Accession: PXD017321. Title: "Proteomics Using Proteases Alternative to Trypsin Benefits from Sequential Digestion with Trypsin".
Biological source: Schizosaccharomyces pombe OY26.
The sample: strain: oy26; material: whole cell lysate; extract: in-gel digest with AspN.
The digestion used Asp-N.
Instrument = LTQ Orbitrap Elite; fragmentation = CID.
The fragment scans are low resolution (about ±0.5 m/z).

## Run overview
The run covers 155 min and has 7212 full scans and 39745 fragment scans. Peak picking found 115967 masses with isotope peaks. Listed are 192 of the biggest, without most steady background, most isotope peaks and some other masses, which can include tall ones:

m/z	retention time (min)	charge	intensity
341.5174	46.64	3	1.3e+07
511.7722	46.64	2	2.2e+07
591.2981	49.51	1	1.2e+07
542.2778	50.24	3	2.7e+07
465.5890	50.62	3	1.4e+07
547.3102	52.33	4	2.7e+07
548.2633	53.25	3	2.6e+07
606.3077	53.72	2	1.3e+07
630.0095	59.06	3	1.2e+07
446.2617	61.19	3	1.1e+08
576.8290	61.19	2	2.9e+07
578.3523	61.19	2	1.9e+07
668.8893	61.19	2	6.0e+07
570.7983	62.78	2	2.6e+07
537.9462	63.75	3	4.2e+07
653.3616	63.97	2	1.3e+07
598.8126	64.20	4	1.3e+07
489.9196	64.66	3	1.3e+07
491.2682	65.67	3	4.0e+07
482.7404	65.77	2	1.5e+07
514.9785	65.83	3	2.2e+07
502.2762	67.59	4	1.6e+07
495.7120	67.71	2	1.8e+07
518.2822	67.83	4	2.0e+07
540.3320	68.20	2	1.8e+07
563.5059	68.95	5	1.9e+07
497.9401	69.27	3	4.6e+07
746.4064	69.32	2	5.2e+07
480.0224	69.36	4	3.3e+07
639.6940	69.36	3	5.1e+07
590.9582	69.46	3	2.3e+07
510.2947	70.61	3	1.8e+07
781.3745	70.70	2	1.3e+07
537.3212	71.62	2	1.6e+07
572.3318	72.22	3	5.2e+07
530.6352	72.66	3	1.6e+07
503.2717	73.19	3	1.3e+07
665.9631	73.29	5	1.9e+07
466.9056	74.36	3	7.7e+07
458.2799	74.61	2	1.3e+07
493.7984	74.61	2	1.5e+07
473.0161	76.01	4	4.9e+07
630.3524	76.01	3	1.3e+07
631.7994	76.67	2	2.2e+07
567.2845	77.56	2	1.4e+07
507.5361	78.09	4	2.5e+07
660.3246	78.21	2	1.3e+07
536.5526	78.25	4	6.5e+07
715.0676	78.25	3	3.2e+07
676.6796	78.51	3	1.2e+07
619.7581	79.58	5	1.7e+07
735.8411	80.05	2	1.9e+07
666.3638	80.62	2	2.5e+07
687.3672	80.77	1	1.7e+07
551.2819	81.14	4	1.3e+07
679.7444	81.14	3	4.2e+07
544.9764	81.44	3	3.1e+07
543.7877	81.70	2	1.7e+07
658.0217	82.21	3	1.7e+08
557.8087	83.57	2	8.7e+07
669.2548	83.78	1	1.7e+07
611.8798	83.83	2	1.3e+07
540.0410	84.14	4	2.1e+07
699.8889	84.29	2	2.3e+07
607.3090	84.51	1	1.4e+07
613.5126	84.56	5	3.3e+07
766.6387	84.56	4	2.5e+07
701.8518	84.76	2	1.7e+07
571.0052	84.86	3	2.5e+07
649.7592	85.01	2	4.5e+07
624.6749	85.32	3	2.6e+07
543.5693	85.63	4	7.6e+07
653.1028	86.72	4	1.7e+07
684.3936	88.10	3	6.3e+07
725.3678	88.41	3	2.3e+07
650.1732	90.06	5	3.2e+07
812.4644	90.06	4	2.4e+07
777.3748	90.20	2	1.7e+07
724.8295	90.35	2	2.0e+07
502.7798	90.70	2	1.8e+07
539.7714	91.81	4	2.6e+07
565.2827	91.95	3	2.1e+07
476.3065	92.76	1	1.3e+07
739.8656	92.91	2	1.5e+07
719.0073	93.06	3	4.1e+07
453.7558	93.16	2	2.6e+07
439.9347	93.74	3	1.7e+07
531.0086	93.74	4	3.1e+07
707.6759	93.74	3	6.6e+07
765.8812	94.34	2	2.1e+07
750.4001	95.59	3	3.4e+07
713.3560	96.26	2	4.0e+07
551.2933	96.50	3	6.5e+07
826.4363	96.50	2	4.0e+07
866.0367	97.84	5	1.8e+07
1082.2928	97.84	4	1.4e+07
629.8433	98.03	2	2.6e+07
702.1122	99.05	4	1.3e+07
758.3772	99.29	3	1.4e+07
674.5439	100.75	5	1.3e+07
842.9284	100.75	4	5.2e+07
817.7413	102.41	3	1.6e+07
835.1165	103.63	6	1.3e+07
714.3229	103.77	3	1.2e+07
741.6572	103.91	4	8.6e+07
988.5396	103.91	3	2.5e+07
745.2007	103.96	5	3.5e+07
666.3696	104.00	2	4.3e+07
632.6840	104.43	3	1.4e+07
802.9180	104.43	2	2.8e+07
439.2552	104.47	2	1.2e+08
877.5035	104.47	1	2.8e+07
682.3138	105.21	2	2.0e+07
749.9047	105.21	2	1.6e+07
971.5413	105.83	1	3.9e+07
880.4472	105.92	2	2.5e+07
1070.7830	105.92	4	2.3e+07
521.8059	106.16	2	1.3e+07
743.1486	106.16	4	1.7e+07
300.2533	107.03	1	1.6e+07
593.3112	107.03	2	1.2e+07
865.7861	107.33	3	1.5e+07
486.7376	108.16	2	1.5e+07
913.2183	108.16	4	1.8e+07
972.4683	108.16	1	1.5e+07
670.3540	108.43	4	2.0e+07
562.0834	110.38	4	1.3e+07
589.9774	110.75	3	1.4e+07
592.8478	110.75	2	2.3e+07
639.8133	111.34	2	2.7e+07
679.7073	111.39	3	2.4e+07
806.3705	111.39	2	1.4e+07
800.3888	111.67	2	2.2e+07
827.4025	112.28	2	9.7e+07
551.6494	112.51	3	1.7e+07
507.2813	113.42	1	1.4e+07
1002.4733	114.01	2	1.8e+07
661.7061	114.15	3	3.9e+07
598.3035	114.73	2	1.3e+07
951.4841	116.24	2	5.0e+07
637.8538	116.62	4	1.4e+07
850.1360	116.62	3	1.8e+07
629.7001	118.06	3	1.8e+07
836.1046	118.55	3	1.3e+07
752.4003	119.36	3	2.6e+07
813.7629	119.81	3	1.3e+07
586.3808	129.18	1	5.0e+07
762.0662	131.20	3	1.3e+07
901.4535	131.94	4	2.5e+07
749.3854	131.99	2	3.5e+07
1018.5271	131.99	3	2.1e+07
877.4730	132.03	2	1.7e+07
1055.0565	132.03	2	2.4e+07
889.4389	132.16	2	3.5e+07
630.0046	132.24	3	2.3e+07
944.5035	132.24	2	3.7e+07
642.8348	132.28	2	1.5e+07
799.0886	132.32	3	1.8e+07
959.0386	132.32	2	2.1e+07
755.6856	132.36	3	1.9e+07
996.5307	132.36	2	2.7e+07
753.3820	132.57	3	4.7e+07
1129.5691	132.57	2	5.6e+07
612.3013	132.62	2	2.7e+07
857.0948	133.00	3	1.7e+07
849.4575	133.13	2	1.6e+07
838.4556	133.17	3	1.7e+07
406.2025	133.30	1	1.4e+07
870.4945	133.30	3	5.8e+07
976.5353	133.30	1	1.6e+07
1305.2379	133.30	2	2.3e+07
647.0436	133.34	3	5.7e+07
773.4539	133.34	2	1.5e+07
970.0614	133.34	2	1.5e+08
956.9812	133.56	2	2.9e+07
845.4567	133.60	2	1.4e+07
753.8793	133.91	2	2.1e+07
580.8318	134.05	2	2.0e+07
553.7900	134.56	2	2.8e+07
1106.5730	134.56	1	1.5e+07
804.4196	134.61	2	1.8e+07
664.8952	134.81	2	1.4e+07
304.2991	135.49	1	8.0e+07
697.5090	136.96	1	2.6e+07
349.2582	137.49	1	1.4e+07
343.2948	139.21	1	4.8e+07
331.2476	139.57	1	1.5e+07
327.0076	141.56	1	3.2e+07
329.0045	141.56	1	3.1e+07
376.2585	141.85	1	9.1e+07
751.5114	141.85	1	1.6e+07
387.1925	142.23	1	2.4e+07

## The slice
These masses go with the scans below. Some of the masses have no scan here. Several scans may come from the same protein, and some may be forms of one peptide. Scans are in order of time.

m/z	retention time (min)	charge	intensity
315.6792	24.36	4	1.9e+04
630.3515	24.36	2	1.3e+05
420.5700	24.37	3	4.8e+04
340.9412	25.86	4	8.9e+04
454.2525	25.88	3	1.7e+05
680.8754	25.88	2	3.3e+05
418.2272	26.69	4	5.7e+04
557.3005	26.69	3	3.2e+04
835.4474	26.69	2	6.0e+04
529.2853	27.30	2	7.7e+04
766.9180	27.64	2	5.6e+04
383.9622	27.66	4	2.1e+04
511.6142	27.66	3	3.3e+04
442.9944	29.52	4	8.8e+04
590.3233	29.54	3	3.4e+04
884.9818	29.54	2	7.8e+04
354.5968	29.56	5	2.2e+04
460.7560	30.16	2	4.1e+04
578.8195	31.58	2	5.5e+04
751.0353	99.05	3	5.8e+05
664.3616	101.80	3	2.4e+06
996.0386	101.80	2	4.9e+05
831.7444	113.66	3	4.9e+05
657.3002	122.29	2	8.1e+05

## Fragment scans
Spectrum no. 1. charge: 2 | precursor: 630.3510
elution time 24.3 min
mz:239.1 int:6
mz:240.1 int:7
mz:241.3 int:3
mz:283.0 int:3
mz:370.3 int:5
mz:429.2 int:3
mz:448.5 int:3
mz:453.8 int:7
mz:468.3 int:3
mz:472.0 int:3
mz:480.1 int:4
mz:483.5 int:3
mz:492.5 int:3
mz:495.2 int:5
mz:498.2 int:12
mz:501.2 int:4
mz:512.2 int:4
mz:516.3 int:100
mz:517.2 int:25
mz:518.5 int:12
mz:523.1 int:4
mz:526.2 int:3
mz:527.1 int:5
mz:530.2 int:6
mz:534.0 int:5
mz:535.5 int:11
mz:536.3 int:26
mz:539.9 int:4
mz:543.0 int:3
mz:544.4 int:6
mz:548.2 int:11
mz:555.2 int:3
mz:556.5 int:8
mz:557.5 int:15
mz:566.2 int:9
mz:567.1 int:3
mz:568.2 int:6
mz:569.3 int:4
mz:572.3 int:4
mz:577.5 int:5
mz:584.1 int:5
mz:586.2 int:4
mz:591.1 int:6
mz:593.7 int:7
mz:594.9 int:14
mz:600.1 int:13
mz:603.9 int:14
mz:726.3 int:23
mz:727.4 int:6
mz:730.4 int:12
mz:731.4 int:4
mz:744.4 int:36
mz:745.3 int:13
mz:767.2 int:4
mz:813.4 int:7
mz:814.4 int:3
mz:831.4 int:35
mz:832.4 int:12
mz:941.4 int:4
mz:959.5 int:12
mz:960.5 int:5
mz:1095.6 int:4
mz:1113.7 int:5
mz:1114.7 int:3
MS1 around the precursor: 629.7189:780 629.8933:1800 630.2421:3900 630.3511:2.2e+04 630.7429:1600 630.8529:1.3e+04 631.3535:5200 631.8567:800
Peptide: ATQKTVDGPSKK
Probability correct: 99%
Source protein: Glyceraldehyde-3-phosphate dehydrogenase 1 (tdh1, P78958) (or a close relative)
Peak assignments: 283.0 is b3-H2O, 429.2 is b4, 512.2 is b5-H2O, 516.3 is y5, 517.2 is y5 M+1, 530.2 is b5, 535.5 is y10-H2O^2+, 544.4 is y10^2+, 557.5 is b11^2+, 594.9 is y11^2+, 726.3 is b7-H2O, 730.4 is y7, 731.4 is y7 M+1, 744.4 is b7, 745.3 is b7 M+1, 813.4 is y8-H2O, 831.4 is y8, 832.4 is y8 M+1, 959.5 is y9, 960.5 is y9 M+1, 1095.6 is b11-H2O

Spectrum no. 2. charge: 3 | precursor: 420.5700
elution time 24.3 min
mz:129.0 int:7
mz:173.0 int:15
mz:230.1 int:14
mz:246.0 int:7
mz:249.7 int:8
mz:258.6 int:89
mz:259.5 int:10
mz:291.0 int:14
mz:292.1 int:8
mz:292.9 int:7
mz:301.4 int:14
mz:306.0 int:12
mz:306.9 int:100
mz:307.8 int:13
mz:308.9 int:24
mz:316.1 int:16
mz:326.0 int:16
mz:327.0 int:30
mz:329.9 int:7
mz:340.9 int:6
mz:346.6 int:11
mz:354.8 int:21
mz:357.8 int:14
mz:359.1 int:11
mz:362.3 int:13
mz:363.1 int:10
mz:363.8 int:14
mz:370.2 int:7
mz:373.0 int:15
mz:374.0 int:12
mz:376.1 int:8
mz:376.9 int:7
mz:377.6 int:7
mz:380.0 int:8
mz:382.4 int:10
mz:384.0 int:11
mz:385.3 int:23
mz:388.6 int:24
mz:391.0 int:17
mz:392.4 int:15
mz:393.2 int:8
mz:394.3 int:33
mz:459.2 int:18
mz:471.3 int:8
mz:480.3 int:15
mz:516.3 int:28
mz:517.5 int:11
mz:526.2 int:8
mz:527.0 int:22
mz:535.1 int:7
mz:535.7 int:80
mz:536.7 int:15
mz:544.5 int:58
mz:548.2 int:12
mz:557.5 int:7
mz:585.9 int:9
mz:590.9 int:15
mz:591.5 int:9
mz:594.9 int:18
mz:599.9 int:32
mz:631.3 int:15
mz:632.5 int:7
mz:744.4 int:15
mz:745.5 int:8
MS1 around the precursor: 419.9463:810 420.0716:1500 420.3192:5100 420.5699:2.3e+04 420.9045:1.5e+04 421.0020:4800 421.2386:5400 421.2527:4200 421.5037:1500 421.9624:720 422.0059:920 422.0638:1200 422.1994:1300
Same neutral mass as scan 1, at another charge and at about the same time. Recurring here: scan 1's b7, b11^2+, y5, y10^2+ and y11^2+.
Peptide: ATQKTVDGPSKK
Probability correct: 99%
Source protein: Glyceraldehyde-3-phosphate dehydrogenase 1 (tdh1, P78958) (or a close relative)
Peak assignments: 173.0 is b2, 230.1 is y4^2+, 258.6 is y5^2+, 316.1 is y6^2+, 362.3 is y3, 459.2 is y4, 471.3 is y9-H2O^2+, 480.3 is y9^2+, 516.3 is y5, 544.5 is y10^2+, 557.5 is b11^2+, 594.9 is y11^2+, 631.3 is y6, 632.5 is y6 M+1, 744.4 is b7, 745.5 is b7 M+1

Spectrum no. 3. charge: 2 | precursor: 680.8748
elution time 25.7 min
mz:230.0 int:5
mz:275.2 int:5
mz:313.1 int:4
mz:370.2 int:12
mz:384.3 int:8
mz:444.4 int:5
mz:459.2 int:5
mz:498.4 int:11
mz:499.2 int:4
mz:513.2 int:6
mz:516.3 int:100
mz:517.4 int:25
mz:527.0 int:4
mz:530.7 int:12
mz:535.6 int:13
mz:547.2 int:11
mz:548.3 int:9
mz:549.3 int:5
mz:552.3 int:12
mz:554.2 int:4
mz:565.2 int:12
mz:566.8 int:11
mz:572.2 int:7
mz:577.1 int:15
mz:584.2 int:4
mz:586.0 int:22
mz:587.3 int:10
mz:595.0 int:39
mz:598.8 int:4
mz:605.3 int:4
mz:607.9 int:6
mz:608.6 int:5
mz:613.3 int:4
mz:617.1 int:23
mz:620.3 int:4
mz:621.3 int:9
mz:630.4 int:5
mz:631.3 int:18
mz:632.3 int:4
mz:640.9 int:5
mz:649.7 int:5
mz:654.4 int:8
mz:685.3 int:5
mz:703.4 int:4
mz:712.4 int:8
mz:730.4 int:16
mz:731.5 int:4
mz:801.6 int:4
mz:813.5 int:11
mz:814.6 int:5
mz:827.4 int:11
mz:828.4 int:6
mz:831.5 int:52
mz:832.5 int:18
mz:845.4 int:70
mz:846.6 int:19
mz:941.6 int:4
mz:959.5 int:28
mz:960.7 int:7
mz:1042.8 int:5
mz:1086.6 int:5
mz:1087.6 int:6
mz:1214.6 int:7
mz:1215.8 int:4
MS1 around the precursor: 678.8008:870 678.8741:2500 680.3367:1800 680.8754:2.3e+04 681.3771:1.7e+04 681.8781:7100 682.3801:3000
Relative to scan 2, the neutral mass is about 101.05 Da heavier. Shared peaks include that scan's y4, y5 and y11^2+. Shifted by that mass: scan 2's b7 to 845.4 (b8 here).
Peptide: TATQKTVDGPSKK
Probability correct: 99%
Source protein: Glyceraldehyde-3-phosphate dehydrogenase 1 (tdh1, P78958) (or a close relative)
Peak assignments: 275.2 is y2, 459.2 is y4, 513.2 is b5-NH3, 516.3 is y5, 517.4 is y5 M+1, 586.0 is y11-H2O^2+, 595.0 is y11^2+, 621.3 is y12-H2O^2+, 630.4 is y12^2+, 631.3 is y6 or b6, 712.4 is b7-H2O or y7-H2O, 730.4 is y7 or b7, 813.5 is y8-H2O, 814.6 is y8-H2O M+1, 827.4 is b8-H2O, 831.5 is y8, 832.5 is y8 M+1, 845.4 is b8, 941.6 is y9-H2O, 959.5 is y9, 960.7 is y9 M+1, 1086.6 is b11, 1087.6 is y10, 1214.6 is b12, 1215.8 is b12 M+1

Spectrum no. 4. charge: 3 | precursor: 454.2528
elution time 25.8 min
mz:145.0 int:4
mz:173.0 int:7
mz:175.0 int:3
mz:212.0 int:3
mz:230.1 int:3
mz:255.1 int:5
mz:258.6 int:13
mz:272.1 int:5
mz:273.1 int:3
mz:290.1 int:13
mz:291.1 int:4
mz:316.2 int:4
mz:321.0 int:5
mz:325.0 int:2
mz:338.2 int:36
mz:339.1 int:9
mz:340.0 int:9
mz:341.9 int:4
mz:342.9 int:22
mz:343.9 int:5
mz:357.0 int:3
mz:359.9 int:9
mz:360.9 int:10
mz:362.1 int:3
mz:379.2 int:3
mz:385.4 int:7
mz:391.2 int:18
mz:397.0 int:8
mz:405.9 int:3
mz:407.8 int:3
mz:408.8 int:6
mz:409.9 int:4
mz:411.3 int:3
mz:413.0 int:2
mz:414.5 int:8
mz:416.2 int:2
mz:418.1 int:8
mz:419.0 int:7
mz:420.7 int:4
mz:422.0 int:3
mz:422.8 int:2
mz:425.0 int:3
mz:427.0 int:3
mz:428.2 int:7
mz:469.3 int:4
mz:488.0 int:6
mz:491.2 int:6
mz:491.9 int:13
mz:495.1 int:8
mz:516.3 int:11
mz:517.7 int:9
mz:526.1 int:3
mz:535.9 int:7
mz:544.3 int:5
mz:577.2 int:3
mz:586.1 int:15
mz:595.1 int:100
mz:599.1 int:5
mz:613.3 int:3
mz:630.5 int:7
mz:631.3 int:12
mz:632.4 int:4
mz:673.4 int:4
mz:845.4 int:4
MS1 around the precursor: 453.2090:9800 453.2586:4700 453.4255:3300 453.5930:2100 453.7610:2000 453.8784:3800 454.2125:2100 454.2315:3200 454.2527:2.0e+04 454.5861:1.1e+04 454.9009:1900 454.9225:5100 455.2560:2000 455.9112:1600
The same neutral mass as scan 3, at another charge and at about the same time. The peaks in common include scan 3's b8, y5, y11^2+ and y12^2+.
Peptide: TATQKTVDGPSKK
Probability correct: 99%
Source protein: Glyceraldehyde-3-phosphate dehydrogenase 1 (tdh1, P78958) (or a close relative)
Peak assignments: 173.0 is b2, 258.6 is y5^2+, 391.2 is y11-H2O^3+ or y11-NH3^3+, 397.0 is y11^3+, 516.3 is y5, 586.1 is y11-H2O^2+, 595.1 is y11^2+, 630.5 is y12^2+, 631.3 is y6 or b6, 845.4 is b8

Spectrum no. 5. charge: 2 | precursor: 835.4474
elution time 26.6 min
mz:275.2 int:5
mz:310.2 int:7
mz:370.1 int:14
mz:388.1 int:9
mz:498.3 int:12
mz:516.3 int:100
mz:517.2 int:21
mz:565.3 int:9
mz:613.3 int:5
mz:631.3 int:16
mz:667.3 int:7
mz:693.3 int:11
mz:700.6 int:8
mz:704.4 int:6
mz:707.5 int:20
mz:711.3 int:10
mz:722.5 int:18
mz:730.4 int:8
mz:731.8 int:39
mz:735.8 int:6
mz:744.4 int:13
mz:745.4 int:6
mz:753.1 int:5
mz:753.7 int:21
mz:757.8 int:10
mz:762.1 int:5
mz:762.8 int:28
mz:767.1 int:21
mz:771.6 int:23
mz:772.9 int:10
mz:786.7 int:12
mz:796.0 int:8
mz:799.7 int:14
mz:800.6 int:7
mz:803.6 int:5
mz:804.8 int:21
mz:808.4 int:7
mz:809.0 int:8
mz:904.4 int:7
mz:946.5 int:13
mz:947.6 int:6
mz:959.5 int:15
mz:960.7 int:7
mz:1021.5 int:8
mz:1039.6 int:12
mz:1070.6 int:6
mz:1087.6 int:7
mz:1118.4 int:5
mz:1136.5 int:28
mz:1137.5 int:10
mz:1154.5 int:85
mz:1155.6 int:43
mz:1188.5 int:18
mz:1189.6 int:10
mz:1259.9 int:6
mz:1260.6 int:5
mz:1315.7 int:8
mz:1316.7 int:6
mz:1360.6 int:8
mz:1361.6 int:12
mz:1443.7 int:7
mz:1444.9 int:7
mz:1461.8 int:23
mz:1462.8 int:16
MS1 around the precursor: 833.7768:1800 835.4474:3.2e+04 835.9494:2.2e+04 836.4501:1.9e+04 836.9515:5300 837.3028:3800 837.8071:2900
Compared with scan 3, the neutral mass is about 309.15 Da heavier. Shared peaks include that scan's y2, y5, y9 and y10. Moved by the same mass: scan 3's b8 to 1154.5 (b11 here).
Peptide: HATTATQKTVDGPSKK
Probability correct: 99%
Source protein: Glyceraldehyde-3-phosphate dehydrogenase 1 (tdh1, P78958) (or a close relative)
Peak assignments: 275.2 is y2, 310.2 is b3, 498.3 is y5-H2O, 516.3 is y5, 517.2 is y5 M+1, 565.3 is b6-H2O, 613.3 is y6-H2O, 631.3 is y6, 693.3 is b7-H2O, 711.3 is b7, 722.5 is y14-H2O^2+, 730.4 is y7, 731.8 is y14^2+, 757.8 is y15-H2O^2+, 767.1 is y15^2+, 959.5 is y9, 960.7 is y9 M+1, 1021.5 is b10-H2O, 1039.6 is b10, 1070.6 is y10-NH3, 1087.6 is y10, 1136.5 is b11-H2O, 1154.5 is b11, 1155.6 is b11 M+1, 1188.5 is y11, 1189.6 is y11 M+1, 1360.6 is y13, 1443.7 is y14-H2O, 1444.9 is y14-H2O M+1, 1461.8 is y14, 1462.8 is y14 M+1

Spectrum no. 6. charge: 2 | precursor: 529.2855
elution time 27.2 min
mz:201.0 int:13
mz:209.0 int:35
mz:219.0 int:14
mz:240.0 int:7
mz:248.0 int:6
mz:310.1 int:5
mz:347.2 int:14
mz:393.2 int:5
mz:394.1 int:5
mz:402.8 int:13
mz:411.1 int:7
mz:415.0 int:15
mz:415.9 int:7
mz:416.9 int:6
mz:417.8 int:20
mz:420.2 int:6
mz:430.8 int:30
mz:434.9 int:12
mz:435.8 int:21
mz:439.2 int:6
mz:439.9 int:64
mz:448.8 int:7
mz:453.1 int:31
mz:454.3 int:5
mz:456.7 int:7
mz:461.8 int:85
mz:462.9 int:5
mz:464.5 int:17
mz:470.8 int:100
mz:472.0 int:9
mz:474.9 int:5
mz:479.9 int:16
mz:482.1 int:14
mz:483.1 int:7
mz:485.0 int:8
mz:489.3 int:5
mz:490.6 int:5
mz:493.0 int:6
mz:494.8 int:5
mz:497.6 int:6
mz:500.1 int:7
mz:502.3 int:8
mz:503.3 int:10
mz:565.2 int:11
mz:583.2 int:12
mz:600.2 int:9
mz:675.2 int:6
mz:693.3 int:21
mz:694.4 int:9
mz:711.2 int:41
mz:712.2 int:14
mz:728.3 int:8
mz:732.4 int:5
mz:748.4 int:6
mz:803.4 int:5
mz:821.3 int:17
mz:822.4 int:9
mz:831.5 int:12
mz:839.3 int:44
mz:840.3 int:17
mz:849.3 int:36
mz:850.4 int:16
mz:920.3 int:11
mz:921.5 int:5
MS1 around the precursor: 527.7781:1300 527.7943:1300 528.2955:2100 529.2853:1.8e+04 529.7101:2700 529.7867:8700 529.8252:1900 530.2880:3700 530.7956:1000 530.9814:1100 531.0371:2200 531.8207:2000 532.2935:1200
Relative to scan 5, the neutral mass is about 612.32 Da lighter. Recurring here: that scan's b3 and b7. Moved by the same mass: that scan's y9 to 347.2 (y3 here), y13 to 748.4 (y7 here), y14 to 849.3 (y8 here).
Peptide: HATTATQKTV
Probability correct: 99%
Source protein: Glyceraldehyde-3-phosphate dehydrogenase 1 (tdh1, P78958) (or a close relative)
Peak assignments: 201.0 is y2-H2O, 209.0 is b2, 219.0 is y2, 310.1 is b3, 347.2 is y3, 393.2 is b4-H2O, 411.1 is b4, 470.8 is b9^2+, 482.1 is b5, 565.2 is b6-H2O, 583.2 is b6, 693.3 is b7-H2O, 694.4 is b7-H2O M+1, 711.2 is b7, 712.2 is b7 M+1, 748.4 is y7, 821.3 is b8-H2O, 822.4 is b8-H2O M+1, 839.3 is b8, 840.3 is b8 M+1, 849.3 is y8, 850.4 is y8 M+1, 920.3 is y9, 921.5 is y9 M+1

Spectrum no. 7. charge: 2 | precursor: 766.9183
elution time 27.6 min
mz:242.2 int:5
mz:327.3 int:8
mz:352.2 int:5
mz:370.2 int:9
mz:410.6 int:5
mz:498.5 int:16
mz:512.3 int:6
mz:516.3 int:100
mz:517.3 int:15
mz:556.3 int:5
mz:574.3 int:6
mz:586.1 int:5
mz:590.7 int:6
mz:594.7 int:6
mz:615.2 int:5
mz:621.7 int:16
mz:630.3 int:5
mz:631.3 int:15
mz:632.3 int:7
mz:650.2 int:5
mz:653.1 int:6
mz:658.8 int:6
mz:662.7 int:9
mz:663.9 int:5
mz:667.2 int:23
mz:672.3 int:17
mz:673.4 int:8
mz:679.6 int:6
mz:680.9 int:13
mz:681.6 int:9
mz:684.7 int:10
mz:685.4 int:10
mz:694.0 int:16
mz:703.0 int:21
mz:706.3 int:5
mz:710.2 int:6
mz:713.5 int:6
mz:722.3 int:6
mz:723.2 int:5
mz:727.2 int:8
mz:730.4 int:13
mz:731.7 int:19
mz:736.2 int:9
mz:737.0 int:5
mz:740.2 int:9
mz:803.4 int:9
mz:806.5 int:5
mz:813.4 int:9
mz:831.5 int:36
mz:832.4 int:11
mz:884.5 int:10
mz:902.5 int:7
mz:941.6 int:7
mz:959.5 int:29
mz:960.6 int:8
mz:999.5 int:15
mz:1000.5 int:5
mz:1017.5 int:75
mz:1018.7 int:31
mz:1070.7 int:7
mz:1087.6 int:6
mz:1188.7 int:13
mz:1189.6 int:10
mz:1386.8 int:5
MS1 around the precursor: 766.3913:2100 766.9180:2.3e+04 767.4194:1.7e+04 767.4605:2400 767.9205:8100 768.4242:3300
Compared with scan 5, the neutral mass is about 137.06 Da lighter. Shared peaks include scan 5's y5, y6, y7, y9, y10, y11 and y14^2+. Shifted by that mass: that scan's b7 to 574.3 (b6 here), b10 to 902.5 (b9 here), b11 to 1017.5 (b10 here).
Peptide: ATTATQKTVDGPSKK
Probability correct: 99%
Source protein: Glyceraldehyde-3-phosphate dehydrogenase 1 (tdh1, P78958) (or a close relative)
Peak assignments: 327.3 is b4-H2O, 516.3 is y5, 517.3 is y5 M+1, 556.3 is b6-H2O, 574.3 is b6, 631.3 is y6, 632.3 is y6 M+1, 680.9 is y13^2+, 685.4 is b7-NH3, 694.0 is b14^2+, 713.5 is y7-NH3, 730.4 is y7, 731.7 is y14^2+, 803.4 is b8, 813.4 is y8-H2O, 831.5 is y8, 832.4 is y8 M+1, 884.5 is b9-H2O, 902.5 is b9, 941.6 is y9-H2O, 959.5 is y9, 960.6 is y9 M+1, 999.5 is b10-H2O, 1017.5 is b10, 1018.7 is b10 M+1, 1070.7 is y10-NH3, 1087.6 is y10, 1188.7 is y11, 1189.6 is y11 M+1, 1386.8 is b14

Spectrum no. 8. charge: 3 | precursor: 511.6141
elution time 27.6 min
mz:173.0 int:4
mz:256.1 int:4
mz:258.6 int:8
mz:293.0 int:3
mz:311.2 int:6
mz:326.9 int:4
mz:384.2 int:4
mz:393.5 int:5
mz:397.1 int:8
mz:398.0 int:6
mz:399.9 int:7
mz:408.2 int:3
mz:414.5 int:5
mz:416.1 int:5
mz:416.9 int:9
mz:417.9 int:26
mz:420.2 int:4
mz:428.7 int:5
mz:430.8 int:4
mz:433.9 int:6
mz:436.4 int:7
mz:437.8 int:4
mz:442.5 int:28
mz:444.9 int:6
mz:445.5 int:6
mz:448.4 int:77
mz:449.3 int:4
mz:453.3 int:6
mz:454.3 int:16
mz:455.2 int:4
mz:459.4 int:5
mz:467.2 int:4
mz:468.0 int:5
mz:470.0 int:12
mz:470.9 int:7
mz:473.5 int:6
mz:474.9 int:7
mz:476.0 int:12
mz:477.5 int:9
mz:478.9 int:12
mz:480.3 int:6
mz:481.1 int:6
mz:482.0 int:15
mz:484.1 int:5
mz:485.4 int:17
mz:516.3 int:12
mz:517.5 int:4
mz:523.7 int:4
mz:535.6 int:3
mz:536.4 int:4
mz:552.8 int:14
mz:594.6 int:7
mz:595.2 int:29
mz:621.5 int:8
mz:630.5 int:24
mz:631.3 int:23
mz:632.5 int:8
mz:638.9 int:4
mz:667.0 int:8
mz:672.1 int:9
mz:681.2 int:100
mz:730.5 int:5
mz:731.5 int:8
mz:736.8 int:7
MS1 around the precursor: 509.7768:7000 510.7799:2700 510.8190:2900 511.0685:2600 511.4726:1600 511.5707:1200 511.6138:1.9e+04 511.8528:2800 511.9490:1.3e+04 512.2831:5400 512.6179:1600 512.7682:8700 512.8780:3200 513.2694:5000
The same neutral mass as scan 7, in a different charge state and at about the same time. The peaks in common include scan 7's y5, y7 and y13^2+.
Peptide: ATTATQKTVDGPSKK
Probability correct: 99%
Source protein: Glyceraldehyde-3-phosphate dehydrogenase 1 (tdh1, P78958) (or a close relative)
Peak assignments: 397.1 is y11^3+, 448.4 is y13-H2O^3+, 454.3 is y13^3+, 459.4 is y4, 516.3 is y5, 517.5 is y5 M+1, 595.2 is y11^2+, 630.5 is y12^2+, 681.2 is y13^2+, 730.5 is y7

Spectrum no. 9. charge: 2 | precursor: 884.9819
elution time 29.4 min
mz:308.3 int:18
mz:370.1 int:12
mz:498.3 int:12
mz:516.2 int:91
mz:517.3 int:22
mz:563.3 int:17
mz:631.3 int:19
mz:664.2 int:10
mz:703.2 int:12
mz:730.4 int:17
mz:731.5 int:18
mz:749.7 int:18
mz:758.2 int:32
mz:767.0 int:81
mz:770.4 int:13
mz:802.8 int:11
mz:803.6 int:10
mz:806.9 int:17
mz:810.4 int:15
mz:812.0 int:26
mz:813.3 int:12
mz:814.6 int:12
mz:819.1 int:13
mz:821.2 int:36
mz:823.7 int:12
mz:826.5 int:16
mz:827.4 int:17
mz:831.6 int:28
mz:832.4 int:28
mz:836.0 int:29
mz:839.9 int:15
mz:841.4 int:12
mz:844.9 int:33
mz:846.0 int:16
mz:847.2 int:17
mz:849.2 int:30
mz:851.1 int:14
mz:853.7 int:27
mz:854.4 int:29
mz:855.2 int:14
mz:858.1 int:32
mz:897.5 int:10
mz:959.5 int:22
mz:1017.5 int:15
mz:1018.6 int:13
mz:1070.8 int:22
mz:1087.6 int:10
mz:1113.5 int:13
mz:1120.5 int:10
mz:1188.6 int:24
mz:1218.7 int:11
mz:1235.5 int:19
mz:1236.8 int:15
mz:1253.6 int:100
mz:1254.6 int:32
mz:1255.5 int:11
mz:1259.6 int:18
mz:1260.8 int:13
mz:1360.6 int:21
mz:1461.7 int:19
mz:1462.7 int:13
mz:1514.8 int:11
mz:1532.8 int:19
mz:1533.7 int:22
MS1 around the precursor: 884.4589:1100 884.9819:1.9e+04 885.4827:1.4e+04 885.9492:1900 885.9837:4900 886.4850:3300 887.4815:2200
Relative to scan 5, this peptide measures about 99.07 Da heavier. Recurring here: scan 5's y7, y9, y10, y11, y13, y14, y14^2+ and y15^2+. Moved by the same mass: scan 5's b7 to 810.4 (b8 here), b11 to 1253.6 (b12 here).
Peptide: VHATTATQKTVDGPSKK
Probability correct: 99%
Source protein: Glyceraldehyde-3-phosphate dehydrogenase 1 (tdh1, P78958) (or a close relative)
Peak assignments: 308.3 is b3, 498.3 is y5-H2O, 516.2 is y5, 517.3 is y5 M+1, 563.3 is b6-H2O, 631.3 is y6, 664.2 is b7-H2O, 730.4 is y7, 731.5 is y14^2+, 767.0 is y15^2+, 810.4 is b8, 812.0 is b16^2+, 959.5 is y9, 1087.6 is y10, 1120.5 is b11-H2O, 1188.6 is y11, 1253.6 is b12, 1254.6 is b12 M+1, 1259.6 is y12, 1260.8 is y12 M+1, 1360.6 is y13, 1461.7 is y14, 1462.7 is y14 M+1, 1514.8 is y15-H2O, 1532.8 is y15, 1533.7 is y15 M+1

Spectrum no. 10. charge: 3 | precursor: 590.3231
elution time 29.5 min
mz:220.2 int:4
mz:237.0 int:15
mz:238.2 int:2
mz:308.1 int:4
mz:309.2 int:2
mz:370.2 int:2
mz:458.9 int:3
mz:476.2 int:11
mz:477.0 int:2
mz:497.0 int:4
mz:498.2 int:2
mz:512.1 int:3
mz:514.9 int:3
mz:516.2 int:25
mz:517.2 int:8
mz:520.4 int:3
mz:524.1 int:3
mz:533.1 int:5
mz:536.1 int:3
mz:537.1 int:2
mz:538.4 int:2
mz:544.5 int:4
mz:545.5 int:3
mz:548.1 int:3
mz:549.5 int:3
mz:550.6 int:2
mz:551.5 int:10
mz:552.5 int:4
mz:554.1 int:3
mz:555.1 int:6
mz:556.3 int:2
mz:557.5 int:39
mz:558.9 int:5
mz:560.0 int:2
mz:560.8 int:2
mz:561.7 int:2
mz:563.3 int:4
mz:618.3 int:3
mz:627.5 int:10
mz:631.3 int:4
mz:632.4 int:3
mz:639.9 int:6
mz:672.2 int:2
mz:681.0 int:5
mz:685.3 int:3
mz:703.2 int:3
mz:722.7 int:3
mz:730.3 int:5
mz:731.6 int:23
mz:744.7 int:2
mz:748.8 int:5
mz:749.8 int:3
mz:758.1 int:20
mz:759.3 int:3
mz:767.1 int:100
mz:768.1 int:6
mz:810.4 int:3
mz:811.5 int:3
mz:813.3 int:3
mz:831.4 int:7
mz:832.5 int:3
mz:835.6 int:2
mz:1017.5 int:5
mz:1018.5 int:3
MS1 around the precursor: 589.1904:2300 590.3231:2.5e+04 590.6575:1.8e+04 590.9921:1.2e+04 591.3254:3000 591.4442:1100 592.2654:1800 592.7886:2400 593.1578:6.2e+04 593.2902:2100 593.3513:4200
The same neutral mass as scan 9, in a different charge state and at about the same time. Recurring here: that scan's b3, b8, y5, y6, y7, y14^2+ and y15^2+.
Peptide: VHATTATQKTVDGPSKK
Probability correct: 99%
Source protein: Glyceraldehyde-3-phosphate dehydrogenase 1 (tdh1, P78958) (or a close relative)
Peak assignments: 237.0 is b2, 308.1 is b3, 516.2 is y5, 517.2 is y5 M+1, 551.5 is y16-H2O^3+ or y16-NH3^3+, 557.5 is y16^3+, 627.5 is b12^2+, 631.3 is y6, 681.0 is y13^2+, 730.3 is y7, 731.6 is y14^2+, 758.1 is y15-H2O^2+, 767.1 is y15^2+, 810.4 is b8, 831.4 is y8, 832.5 is y8 M+1

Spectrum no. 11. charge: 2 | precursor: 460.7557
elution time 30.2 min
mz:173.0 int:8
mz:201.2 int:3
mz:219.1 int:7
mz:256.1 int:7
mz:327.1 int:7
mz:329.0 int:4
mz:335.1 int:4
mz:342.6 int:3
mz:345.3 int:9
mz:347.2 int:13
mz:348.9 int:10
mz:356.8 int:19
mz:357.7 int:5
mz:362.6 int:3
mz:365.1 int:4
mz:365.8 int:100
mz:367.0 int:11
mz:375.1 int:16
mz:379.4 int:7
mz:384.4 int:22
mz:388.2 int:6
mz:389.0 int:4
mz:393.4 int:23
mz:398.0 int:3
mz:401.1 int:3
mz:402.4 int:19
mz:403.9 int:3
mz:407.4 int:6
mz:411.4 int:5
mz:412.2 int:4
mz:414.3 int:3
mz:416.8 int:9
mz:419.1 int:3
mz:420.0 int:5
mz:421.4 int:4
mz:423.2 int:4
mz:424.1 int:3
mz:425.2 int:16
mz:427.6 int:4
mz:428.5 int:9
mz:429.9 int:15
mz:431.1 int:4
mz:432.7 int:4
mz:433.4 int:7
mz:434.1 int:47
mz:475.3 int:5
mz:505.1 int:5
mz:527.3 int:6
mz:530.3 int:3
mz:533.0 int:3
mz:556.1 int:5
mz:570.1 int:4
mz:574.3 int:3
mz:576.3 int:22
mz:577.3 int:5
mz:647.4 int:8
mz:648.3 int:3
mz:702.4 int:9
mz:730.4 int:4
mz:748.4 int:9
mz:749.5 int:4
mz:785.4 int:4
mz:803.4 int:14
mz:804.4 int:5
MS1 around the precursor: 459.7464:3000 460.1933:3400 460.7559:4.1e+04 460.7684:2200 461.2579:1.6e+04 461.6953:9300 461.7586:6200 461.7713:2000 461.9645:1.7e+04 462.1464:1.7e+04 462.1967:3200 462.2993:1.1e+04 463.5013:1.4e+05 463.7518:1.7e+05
Against scan 6, the neutral mass is about 137.06 Da lighter. The peaks in common include that scan's y2, y3 and y7. Moved by the same mass, divided by the ion's charge: that scan's b3 to 173.0 (b2 here), b5 to 345.3 (b4 here), b7 to 574.3 (b6 here), b8 to 702.4 (b7 here), b9^2+ to 402.4 (b8^2+ here).
Peptide: ATTATQKTV
Probability correct: 99%
Source protein: Glyceraldehyde-3-phosphate dehydrogenase 1 (tdh1, P78958) (or a close relative)
Peak assignments: 173.0 is b2, 201.2 is y2-H2O, 219.1 is y2, 256.1 is b3-H2O, 327.1 is b4-H2O, 345.3 is b4, 347.2 is y3, 365.8 is y7-H2O^2+, 402.4 is b8^2+, 425.2 is y8^2+, 475.3 is y4, 574.3 is b6, 576.3 is y5, 577.3 is y5 M+1, 647.4 is y6, 648.3 is y6 M+1, 702.4 is b7, 730.4 is y7-H2O, 748.4 is y7, 749.5 is y7 M+1, 785.4 is b8-H2O, 803.4 is b8, 804.4 is b8 M+1

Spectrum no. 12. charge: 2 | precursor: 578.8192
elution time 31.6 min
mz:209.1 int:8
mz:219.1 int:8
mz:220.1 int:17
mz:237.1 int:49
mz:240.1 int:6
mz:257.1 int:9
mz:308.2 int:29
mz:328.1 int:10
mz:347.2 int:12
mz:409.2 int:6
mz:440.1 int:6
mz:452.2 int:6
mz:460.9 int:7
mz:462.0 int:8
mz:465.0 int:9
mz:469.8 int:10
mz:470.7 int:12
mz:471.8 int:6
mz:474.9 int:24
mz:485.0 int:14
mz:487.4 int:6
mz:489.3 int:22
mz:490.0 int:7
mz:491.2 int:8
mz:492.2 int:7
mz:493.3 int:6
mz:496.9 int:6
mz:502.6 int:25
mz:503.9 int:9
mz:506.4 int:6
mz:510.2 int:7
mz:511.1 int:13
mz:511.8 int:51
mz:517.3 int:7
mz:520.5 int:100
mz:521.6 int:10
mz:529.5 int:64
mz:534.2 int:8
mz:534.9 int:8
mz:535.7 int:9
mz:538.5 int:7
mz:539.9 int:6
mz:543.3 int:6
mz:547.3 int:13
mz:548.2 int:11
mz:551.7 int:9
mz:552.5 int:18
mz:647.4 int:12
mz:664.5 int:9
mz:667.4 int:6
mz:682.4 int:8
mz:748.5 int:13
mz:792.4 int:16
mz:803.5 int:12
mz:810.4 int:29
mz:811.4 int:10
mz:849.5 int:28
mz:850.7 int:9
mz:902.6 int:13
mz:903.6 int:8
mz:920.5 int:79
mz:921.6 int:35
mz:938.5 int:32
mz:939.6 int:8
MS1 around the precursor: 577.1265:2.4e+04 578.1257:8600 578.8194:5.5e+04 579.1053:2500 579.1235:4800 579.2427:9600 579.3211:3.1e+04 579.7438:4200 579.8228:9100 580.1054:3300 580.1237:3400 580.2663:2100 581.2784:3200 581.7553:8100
Compared with scan 6, the neutral mass is about 99.07 Da heavier. The peaks in common include that scan's y3, y7, y8 and y9. Shifted by that mass: scan 6's b2 to 308.2 (b3 here), b3 to 409.2 (b4 here), b4 to 510.2 (b5 here), b6 to 682.4 (b7 here), b7 to 810.4 (b8 here).
Peptide: VHATTATQKTV
Probability correct: 99%
Source protein: Glyceraldehyde-3-phosphate dehydrogenase 1 (tdh1, P78958) (or a close relative)
Peak assignments: 209.1 is a2, 237.1 is b2, 308.2 is b3, 347.2 is y3, 409.2 is b4, 510.2 is b5, 520.5 is b10^2+ or y10-H2O^2+, 529.5 is y10^2+, 647.4 is y6, 682.4 is b7, 748.5 is y7, 792.4 is b8-H2O, 810.4 is b8, 811.4 is b8 M+1, 849.5 is y8, 920.5 is y9, 921.6 is y9 M+1, 938.5 is b9, 939.6 is b9 M+1

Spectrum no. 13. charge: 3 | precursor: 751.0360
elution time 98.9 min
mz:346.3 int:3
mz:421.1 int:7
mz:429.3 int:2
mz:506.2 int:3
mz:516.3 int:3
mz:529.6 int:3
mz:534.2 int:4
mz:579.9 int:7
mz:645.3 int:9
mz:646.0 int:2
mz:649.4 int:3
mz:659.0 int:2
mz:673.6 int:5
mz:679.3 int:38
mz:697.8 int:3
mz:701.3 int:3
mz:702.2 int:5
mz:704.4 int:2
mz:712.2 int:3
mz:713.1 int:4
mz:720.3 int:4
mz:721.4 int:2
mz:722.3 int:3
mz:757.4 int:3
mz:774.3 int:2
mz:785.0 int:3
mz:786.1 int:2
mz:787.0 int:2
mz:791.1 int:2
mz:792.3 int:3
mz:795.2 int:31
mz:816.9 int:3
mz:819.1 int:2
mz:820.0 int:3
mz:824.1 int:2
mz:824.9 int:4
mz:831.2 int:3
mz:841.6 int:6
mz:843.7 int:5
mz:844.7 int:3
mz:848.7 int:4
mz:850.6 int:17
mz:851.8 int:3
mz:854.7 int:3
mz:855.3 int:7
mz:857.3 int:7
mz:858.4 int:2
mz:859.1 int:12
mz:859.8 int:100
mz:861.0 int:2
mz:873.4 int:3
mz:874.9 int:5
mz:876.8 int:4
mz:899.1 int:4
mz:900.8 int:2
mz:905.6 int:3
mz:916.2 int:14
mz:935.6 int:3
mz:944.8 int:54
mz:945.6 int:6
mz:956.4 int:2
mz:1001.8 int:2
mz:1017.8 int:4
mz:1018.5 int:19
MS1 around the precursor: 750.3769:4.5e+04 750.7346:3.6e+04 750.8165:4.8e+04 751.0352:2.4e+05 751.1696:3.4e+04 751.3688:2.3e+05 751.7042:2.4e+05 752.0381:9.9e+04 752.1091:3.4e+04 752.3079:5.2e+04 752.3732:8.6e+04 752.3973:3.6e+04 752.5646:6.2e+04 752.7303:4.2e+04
Peptide: DTFGIEEGLMTTVHATTATQK
Probability correct: 99%
Source protein: Glyceraldehyde-3-phosphate dehydrogenase 1 (tdh1, P78958) (or a close relative)
Peak assignments: 421.1 is b4, 534.2 is b5, 645.3 is y12^2+ or b6-H2O, 649.4 is y6, 679.3 is y19^3+, 720.3 is y7, 721.4 is y7 M+1, 792.3 is b7, 795.2 is y15^2+, 850.6 is y16-H2O^2+, 857.3 is y8, 858.4 is y8 M+1, 859.8 is y16^2+, 916.2 is y17^2+, 944.8 is y18^2+, 956.4 is y9, 1018.5 is y19^2+

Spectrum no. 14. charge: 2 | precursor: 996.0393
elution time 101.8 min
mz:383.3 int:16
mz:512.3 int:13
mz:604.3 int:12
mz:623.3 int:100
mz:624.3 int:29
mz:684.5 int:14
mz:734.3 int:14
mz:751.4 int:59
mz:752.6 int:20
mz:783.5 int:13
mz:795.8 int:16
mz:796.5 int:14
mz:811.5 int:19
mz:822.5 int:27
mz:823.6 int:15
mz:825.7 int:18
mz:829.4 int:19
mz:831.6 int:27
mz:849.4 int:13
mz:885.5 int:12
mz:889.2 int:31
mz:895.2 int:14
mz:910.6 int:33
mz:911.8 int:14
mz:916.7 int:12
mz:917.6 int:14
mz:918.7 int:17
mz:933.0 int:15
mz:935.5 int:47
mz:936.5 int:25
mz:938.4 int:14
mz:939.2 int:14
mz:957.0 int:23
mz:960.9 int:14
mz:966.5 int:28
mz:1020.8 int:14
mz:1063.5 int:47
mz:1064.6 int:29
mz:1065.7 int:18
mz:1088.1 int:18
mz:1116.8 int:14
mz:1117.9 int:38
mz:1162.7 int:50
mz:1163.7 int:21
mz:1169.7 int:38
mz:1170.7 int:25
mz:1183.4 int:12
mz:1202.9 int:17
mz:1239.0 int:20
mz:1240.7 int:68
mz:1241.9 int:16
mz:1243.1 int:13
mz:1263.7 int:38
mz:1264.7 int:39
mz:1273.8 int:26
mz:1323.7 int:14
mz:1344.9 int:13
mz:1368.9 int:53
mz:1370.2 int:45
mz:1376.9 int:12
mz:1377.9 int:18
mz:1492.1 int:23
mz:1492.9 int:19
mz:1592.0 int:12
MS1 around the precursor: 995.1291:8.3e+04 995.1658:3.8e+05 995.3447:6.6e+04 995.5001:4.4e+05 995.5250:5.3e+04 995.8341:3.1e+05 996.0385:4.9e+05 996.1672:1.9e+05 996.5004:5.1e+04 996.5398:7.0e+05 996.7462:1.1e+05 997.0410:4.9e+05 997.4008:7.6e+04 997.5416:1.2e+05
Peptide: DVSVVDLTVKLAKPTNYE
Probability correct: 99%
Source protein: Glyceraldehyde-3-phosphate dehydrogenase 1 (tdh1, P78958) (or a close relative)
Peak assignments: 383.3 is b4-H2O, 623.3 is y5, 624.3 is y5 M+1, 734.3 is y6-NH3, 751.4 is y6, 752.6 is y6 M+1, 822.5 is y7, 823.6 is y7 M+1, 829.4 is b8, 889.2 is y16^2+, 910.6 is b9-H2O, 911.8 is b9-H2O M+1, 917.6 is y8-H2O, 935.5 is y8, 936.5 is y8 M+1, 1063.5 is y9, 1064.6 is y9 M+1, 1162.7 is y10, 1163.7 is y10 M+1, 1169.7 is b11, 1170.7 is b11 M+1, 1240.7 is b12, 1263.7 is y11, 1368.9 is b13, 1376.9 is y12

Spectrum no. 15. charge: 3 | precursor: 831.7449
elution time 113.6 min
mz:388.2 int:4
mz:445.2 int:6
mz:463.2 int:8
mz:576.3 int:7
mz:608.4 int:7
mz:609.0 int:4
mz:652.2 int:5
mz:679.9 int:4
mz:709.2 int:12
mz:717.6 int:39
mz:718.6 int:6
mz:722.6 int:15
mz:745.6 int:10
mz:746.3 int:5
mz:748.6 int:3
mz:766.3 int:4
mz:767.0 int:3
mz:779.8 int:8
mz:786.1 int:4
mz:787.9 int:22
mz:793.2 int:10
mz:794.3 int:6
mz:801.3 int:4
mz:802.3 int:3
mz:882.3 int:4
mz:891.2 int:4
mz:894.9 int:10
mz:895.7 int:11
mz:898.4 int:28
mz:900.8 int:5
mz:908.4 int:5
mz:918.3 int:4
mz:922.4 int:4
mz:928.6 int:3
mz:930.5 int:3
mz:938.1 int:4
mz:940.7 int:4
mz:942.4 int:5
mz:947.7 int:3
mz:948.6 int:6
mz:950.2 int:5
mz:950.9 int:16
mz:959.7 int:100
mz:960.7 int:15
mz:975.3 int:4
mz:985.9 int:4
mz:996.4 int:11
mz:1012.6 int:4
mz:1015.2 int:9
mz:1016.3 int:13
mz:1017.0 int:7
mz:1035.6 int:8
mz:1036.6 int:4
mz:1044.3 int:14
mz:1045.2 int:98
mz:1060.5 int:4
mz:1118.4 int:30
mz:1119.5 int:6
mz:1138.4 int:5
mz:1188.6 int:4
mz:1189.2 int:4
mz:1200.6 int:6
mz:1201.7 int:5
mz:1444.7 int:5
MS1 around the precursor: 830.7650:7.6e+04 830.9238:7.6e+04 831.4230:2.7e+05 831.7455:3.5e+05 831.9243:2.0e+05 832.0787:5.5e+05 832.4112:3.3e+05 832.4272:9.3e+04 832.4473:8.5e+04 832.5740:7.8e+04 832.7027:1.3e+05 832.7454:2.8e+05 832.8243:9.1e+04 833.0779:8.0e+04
Peptide: [Acetyl]-DTFGIEEGLMTTVHATTATQKTV
Probability correct: 75%
Source protein: Glyceraldehyde-3-phosphate dehydrogenase 1 (tdh1, P78958) (or a close relative), if the peptide is right
Peak assignments: 388.2 is b3-H2O, 445.2 is b4-H2O, 463.2 is b4, 679.9 is y13^2+, 745.6 is y14^2+, 748.6 is y7, 779.8 is y22^3+, 894.9 is y17^2+, 959.7 is y18^2+ or b18^2+, 1016.3 is y19^2+, 1044.3 is y20^2+, 1118.4 is y21^2+, 1188.6 is b22^2+

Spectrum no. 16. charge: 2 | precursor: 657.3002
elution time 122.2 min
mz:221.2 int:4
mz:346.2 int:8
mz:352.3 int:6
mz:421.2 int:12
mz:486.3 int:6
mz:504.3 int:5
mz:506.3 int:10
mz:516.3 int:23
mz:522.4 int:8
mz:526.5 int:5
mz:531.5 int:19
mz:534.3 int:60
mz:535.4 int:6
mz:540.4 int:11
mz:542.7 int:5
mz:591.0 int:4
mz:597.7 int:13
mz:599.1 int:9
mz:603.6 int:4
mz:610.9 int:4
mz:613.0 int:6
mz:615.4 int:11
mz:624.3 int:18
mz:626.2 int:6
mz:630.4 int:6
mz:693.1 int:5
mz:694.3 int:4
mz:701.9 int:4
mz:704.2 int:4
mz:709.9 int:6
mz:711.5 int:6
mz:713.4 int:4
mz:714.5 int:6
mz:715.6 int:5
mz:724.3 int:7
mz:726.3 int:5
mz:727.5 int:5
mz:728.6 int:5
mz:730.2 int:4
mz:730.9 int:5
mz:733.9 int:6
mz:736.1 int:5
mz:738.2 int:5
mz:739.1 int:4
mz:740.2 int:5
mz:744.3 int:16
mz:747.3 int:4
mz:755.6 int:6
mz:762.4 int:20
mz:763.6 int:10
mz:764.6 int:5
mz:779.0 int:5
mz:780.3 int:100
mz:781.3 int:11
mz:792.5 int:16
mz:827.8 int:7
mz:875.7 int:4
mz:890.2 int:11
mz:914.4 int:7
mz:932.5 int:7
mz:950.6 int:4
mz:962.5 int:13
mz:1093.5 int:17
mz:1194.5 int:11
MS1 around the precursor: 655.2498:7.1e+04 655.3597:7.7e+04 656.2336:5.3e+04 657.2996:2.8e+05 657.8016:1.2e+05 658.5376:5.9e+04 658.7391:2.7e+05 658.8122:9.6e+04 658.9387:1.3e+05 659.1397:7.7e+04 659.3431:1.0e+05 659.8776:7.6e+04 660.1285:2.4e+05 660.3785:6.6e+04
Against scan 13, this peptide measures about 937.50 Da lighter. Recurring here: that scan's b4, b5 and b7.
Peptide: DTFGIEEGLMTT
Probability correct: 99%
Source protein: Glyceraldehyde-3-phosphate dehydrogenase 1 (tdh1, P78958) (or a close relative)
Peak assignments: 221.2 is y2, 346.2 is b3-H2O, 352.3 is y3, 421.2 is b4, 504.3 is y5-H2O, 506.3 is a5, 516.3 is b5-H2O, 534.3 is b5, 535.4 is b5 M+1, 762.4 is y7-H2O, 780.3 is y7, 781.3 is y7 M+1, 792.5 is b7, 932.5 is y9-H2O, 950.6 is y9, 962.5 is b9, 1093.5 is b10, 1194.5 is b11

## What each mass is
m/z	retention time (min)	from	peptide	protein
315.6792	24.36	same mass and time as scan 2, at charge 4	ATQKTVDGPSKK	tdh1 (or a close relative)
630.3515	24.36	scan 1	ATQKTVDGPSKK	tdh1 (or a close relative)
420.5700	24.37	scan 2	ATQKTVDGPSKK	tdh1 (or a close relative)
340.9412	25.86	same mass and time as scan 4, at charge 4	TATQKTVDGPSKK	tdh1 (or a close relative)
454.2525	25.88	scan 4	TATQKTVDGPSKK	tdh1 (or a close relative)
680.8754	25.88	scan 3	TATQKTVDGPSKK	tdh1 (or a close relative)
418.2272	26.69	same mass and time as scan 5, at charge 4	HATTATQKTVDGPSKK	tdh1 (or a close relative)
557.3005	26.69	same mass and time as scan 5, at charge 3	HATTATQKTVDGPSKK	tdh1 (or a close relative)
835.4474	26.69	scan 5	HATTATQKTVDGPSKK	tdh1 (or a close relative)
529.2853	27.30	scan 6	HATTATQKTV	tdh1 (or a close relative)
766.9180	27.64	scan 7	ATTATQKTVDGPSKK	tdh1 (or a close relative)
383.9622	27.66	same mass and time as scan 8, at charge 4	ATTATQKTVDGPSKK	tdh1 (or a close relative)
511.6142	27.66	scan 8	ATTATQKTVDGPSKK	tdh1 (or a close relative)
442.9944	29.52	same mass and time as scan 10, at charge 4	VHATTATQKTVDGPSKK	tdh1 (or a close relative)
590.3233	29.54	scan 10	VHATTATQKTVDGPSKK	tdh1 (or a close relative)
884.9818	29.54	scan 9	VHATTATQKTVDGPSKK	tdh1 (or a close relative)
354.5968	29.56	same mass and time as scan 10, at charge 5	VHATTATQKTVDGPSKK	tdh1 (or a close relative)
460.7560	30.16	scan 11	ATTATQKTV	tdh1 (or a close relative)
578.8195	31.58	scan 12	VHATTATQKTV	tdh1 (or a close relative)
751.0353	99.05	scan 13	DTFGIEEGLMTTVHATTATQK	tdh1 (or a close relative)
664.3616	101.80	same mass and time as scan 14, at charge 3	DVSVVDLTVKLAKPTNYE	tdh1 (or a close relative)
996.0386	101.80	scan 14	DVSVVDLTVKLAKPTNYE	tdh1 (or a close relative)
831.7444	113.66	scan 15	[Acetyl]-DTFGIEEGLMTTVHATTATQKTV (uncertain)	tdh1 (or a close relative), if the peptide is right
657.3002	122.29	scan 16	DTFGIEEGLMTT	tdh1 (or a close relative)

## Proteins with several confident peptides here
- Scans 1, 2, 3, 4, 5, 6, 7, 8, 9, 10, 11, 12, 13, 14 and 16: 11 peptides of Glyceraldehyde-3-phosphate dehydrogenase 1 (tdh1, P78958). These scans cover residues 166-194 and 239-256 of its 336 residues. Each could also come from a close relative. Scan 15 may belong here too.